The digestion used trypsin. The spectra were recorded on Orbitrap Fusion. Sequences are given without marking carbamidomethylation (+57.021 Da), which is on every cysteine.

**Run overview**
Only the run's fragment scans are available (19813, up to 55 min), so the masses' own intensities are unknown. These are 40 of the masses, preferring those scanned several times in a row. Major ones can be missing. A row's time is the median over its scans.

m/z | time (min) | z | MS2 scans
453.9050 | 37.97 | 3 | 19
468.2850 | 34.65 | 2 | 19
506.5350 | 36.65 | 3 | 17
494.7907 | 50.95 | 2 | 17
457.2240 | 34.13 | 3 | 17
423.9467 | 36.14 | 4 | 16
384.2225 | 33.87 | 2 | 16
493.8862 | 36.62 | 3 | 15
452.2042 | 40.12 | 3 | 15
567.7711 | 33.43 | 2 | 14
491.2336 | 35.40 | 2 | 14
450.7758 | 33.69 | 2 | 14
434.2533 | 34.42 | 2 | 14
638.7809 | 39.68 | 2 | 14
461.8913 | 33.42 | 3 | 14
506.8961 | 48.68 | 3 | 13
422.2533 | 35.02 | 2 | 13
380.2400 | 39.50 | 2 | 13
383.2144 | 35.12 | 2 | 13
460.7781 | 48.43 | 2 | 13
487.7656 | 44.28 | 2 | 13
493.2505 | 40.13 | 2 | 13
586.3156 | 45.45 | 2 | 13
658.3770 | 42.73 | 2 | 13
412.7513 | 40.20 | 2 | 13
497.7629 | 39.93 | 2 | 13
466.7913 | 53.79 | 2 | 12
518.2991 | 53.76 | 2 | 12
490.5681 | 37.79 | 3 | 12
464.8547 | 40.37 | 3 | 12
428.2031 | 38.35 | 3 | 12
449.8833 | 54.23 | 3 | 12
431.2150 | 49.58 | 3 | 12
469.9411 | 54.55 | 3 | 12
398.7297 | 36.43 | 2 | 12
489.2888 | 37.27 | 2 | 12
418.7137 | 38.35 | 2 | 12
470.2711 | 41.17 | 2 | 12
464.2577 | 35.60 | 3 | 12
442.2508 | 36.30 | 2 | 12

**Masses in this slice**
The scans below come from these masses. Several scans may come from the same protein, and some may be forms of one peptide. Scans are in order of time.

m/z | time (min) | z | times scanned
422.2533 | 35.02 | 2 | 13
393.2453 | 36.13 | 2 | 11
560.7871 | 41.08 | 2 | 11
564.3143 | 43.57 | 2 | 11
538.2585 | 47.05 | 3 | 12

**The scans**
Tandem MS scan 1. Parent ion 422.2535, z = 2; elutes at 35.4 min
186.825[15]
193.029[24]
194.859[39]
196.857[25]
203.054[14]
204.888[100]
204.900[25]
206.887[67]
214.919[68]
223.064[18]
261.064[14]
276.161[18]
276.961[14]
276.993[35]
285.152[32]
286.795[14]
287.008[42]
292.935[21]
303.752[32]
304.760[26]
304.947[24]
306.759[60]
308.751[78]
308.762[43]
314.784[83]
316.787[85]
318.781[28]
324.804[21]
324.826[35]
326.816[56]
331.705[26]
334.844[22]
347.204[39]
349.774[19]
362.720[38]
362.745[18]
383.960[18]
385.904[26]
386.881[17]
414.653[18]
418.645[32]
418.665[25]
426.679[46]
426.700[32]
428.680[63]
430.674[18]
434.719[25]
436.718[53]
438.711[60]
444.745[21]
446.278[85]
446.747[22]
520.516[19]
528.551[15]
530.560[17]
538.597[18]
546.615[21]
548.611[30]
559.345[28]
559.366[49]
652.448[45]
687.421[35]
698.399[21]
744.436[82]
Labelled peaks: y(3) +ATR at 347.204, y(4) +V at 446.278, y(5) +L at 559.366, y(6) +Q at 687.421, y(7) +G at 744.436, b(3) +VGQ at 285.152
Likeliest peptide: VGQLVATR, probability 90%

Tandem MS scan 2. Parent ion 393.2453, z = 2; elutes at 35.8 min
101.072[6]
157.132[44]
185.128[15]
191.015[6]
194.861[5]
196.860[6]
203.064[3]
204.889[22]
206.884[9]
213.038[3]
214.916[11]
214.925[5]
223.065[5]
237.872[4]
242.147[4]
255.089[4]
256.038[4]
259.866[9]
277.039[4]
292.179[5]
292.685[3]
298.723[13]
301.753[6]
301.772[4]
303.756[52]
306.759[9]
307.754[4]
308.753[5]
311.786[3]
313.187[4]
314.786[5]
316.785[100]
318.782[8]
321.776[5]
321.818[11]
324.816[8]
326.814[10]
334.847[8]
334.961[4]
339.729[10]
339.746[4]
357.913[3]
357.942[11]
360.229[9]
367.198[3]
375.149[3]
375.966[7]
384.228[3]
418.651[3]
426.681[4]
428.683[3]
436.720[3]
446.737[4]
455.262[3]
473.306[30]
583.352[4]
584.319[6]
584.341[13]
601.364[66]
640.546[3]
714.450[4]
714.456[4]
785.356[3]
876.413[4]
Labelled peaks: y(4) at 360.229, y(5) +I at 473.306, y(6) +Q at 601.364, y(7) +L at 714.450, b(2) +AL at 185.128, b(3) +Q at 313.187, y(6)-NH3 at 584.341, a(2) at 157.132, imm(Q) at 101.072
Likeliest peptide: ALQIAAAK, probability 95%

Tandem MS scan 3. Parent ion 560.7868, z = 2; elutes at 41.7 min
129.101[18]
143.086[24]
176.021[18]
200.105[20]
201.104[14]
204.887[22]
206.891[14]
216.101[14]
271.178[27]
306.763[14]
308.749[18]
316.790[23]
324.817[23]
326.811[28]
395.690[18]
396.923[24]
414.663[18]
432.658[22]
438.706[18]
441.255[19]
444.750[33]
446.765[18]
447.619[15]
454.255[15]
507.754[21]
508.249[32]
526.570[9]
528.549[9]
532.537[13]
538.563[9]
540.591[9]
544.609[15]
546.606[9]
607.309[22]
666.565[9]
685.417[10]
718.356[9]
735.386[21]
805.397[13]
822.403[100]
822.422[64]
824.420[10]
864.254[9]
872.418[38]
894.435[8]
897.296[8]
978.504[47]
Labelled peaks: y(4) at 508.249, y(5) +V at 607.309, y(6) +Q at 735.386, y(7) +S at 822.403, y(9) +GV at 978.504, b(3) +AAG at 200.105, y(6)-NH3 at 718.356, y(7)-NH3 at 805.397
Likeliest peptide: AAGVSQVAFDR, probability 99%

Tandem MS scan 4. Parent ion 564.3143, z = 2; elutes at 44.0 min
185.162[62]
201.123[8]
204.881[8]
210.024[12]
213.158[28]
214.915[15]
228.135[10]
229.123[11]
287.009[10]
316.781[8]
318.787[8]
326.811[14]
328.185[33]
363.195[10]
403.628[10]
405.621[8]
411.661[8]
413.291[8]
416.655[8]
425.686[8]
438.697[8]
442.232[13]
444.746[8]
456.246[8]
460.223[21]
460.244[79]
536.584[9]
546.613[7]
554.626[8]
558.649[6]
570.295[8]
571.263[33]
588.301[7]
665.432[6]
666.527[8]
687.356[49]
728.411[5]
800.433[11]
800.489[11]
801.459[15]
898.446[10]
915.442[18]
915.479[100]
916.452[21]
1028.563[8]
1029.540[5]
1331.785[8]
Labelled peaks: y(4) at 460.244, y(5) +Q at 588.301, y(6) +V at 687.356, y(8) +DI at 915.479, y(9) +L at 1028.563, b(2) +VL at 213.158, b(3) +D at 328.185, y(4)-H2O at 442.232, y(5)-H2O at 570.295, y(5)-NH3 at 571.263, y(8)-NH3 at 898.446, a(2) at 185.162, int. VQ at 228.135, int. DIVQ at 456.246
Likeliest peptide: VLDIVQPTDK, probability 99%

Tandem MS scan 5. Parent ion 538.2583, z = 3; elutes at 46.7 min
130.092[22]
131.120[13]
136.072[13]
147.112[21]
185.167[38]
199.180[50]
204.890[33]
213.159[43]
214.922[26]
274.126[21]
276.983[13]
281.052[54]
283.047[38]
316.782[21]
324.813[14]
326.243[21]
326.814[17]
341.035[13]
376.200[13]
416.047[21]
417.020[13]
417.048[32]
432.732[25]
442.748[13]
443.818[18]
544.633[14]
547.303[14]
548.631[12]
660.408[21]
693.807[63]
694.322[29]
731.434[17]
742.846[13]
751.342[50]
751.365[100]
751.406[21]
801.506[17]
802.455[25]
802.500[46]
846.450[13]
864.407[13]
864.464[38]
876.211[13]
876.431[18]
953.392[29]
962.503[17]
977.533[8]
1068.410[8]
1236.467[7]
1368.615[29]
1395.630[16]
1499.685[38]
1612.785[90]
Labelled peaks: y(1) +K at 147.112, y(5) at 547.303, y(12)(2+) at 693.807, y(13) +I at 1499.685, b(8) at 953.392, b(12) at 1395.630, y(12)-H2O at 1368.615, a(2) at 199.180
Likeliest peptide: LIDQSTQEIVETAK with a calcium ion in place of two protons (+37.947 Da) (unlocalised), probability 35%

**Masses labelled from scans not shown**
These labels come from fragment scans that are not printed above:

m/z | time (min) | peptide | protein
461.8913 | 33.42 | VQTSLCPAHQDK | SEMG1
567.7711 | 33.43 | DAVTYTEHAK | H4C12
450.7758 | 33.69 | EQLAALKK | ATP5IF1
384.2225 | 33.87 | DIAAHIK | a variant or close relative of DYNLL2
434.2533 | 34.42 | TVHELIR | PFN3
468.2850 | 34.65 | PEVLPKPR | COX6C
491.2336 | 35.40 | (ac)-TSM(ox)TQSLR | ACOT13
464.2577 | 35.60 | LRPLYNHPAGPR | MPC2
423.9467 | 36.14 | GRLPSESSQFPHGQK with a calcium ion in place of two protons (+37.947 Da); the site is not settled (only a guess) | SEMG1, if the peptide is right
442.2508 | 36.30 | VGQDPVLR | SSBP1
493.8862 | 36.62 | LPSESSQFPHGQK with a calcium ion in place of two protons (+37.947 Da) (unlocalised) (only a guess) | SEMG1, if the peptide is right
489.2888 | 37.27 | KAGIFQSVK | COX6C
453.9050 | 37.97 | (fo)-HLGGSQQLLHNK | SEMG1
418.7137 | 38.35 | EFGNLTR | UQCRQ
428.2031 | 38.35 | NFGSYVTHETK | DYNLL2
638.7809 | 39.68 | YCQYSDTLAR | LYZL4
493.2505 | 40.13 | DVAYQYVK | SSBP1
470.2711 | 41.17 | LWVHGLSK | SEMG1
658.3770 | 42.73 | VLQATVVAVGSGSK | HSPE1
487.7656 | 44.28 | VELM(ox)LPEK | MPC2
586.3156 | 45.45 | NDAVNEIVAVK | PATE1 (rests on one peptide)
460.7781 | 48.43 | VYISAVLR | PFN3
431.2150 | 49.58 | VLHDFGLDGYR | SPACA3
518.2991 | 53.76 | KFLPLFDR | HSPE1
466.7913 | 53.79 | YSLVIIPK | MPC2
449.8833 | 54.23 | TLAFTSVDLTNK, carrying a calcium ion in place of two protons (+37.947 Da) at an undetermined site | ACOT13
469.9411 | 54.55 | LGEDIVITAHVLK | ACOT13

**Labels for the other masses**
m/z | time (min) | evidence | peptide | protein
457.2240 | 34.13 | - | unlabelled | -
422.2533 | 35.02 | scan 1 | VGQLVATR | -
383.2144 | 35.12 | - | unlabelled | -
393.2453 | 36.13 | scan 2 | ALQIAAAK | -
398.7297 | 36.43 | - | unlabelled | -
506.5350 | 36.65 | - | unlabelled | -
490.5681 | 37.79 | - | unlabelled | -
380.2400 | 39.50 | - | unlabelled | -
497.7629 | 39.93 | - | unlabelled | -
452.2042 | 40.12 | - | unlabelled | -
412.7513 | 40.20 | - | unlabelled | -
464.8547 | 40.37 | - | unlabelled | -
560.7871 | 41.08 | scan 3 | AAGVSQVAFDR | -
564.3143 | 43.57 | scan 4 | VLDIVQPTDK | -
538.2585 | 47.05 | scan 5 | LIDQSTQEIVETAK with a calcium ion in place of two protons (+37.947 Da); the site is not settled (only a guess) | -
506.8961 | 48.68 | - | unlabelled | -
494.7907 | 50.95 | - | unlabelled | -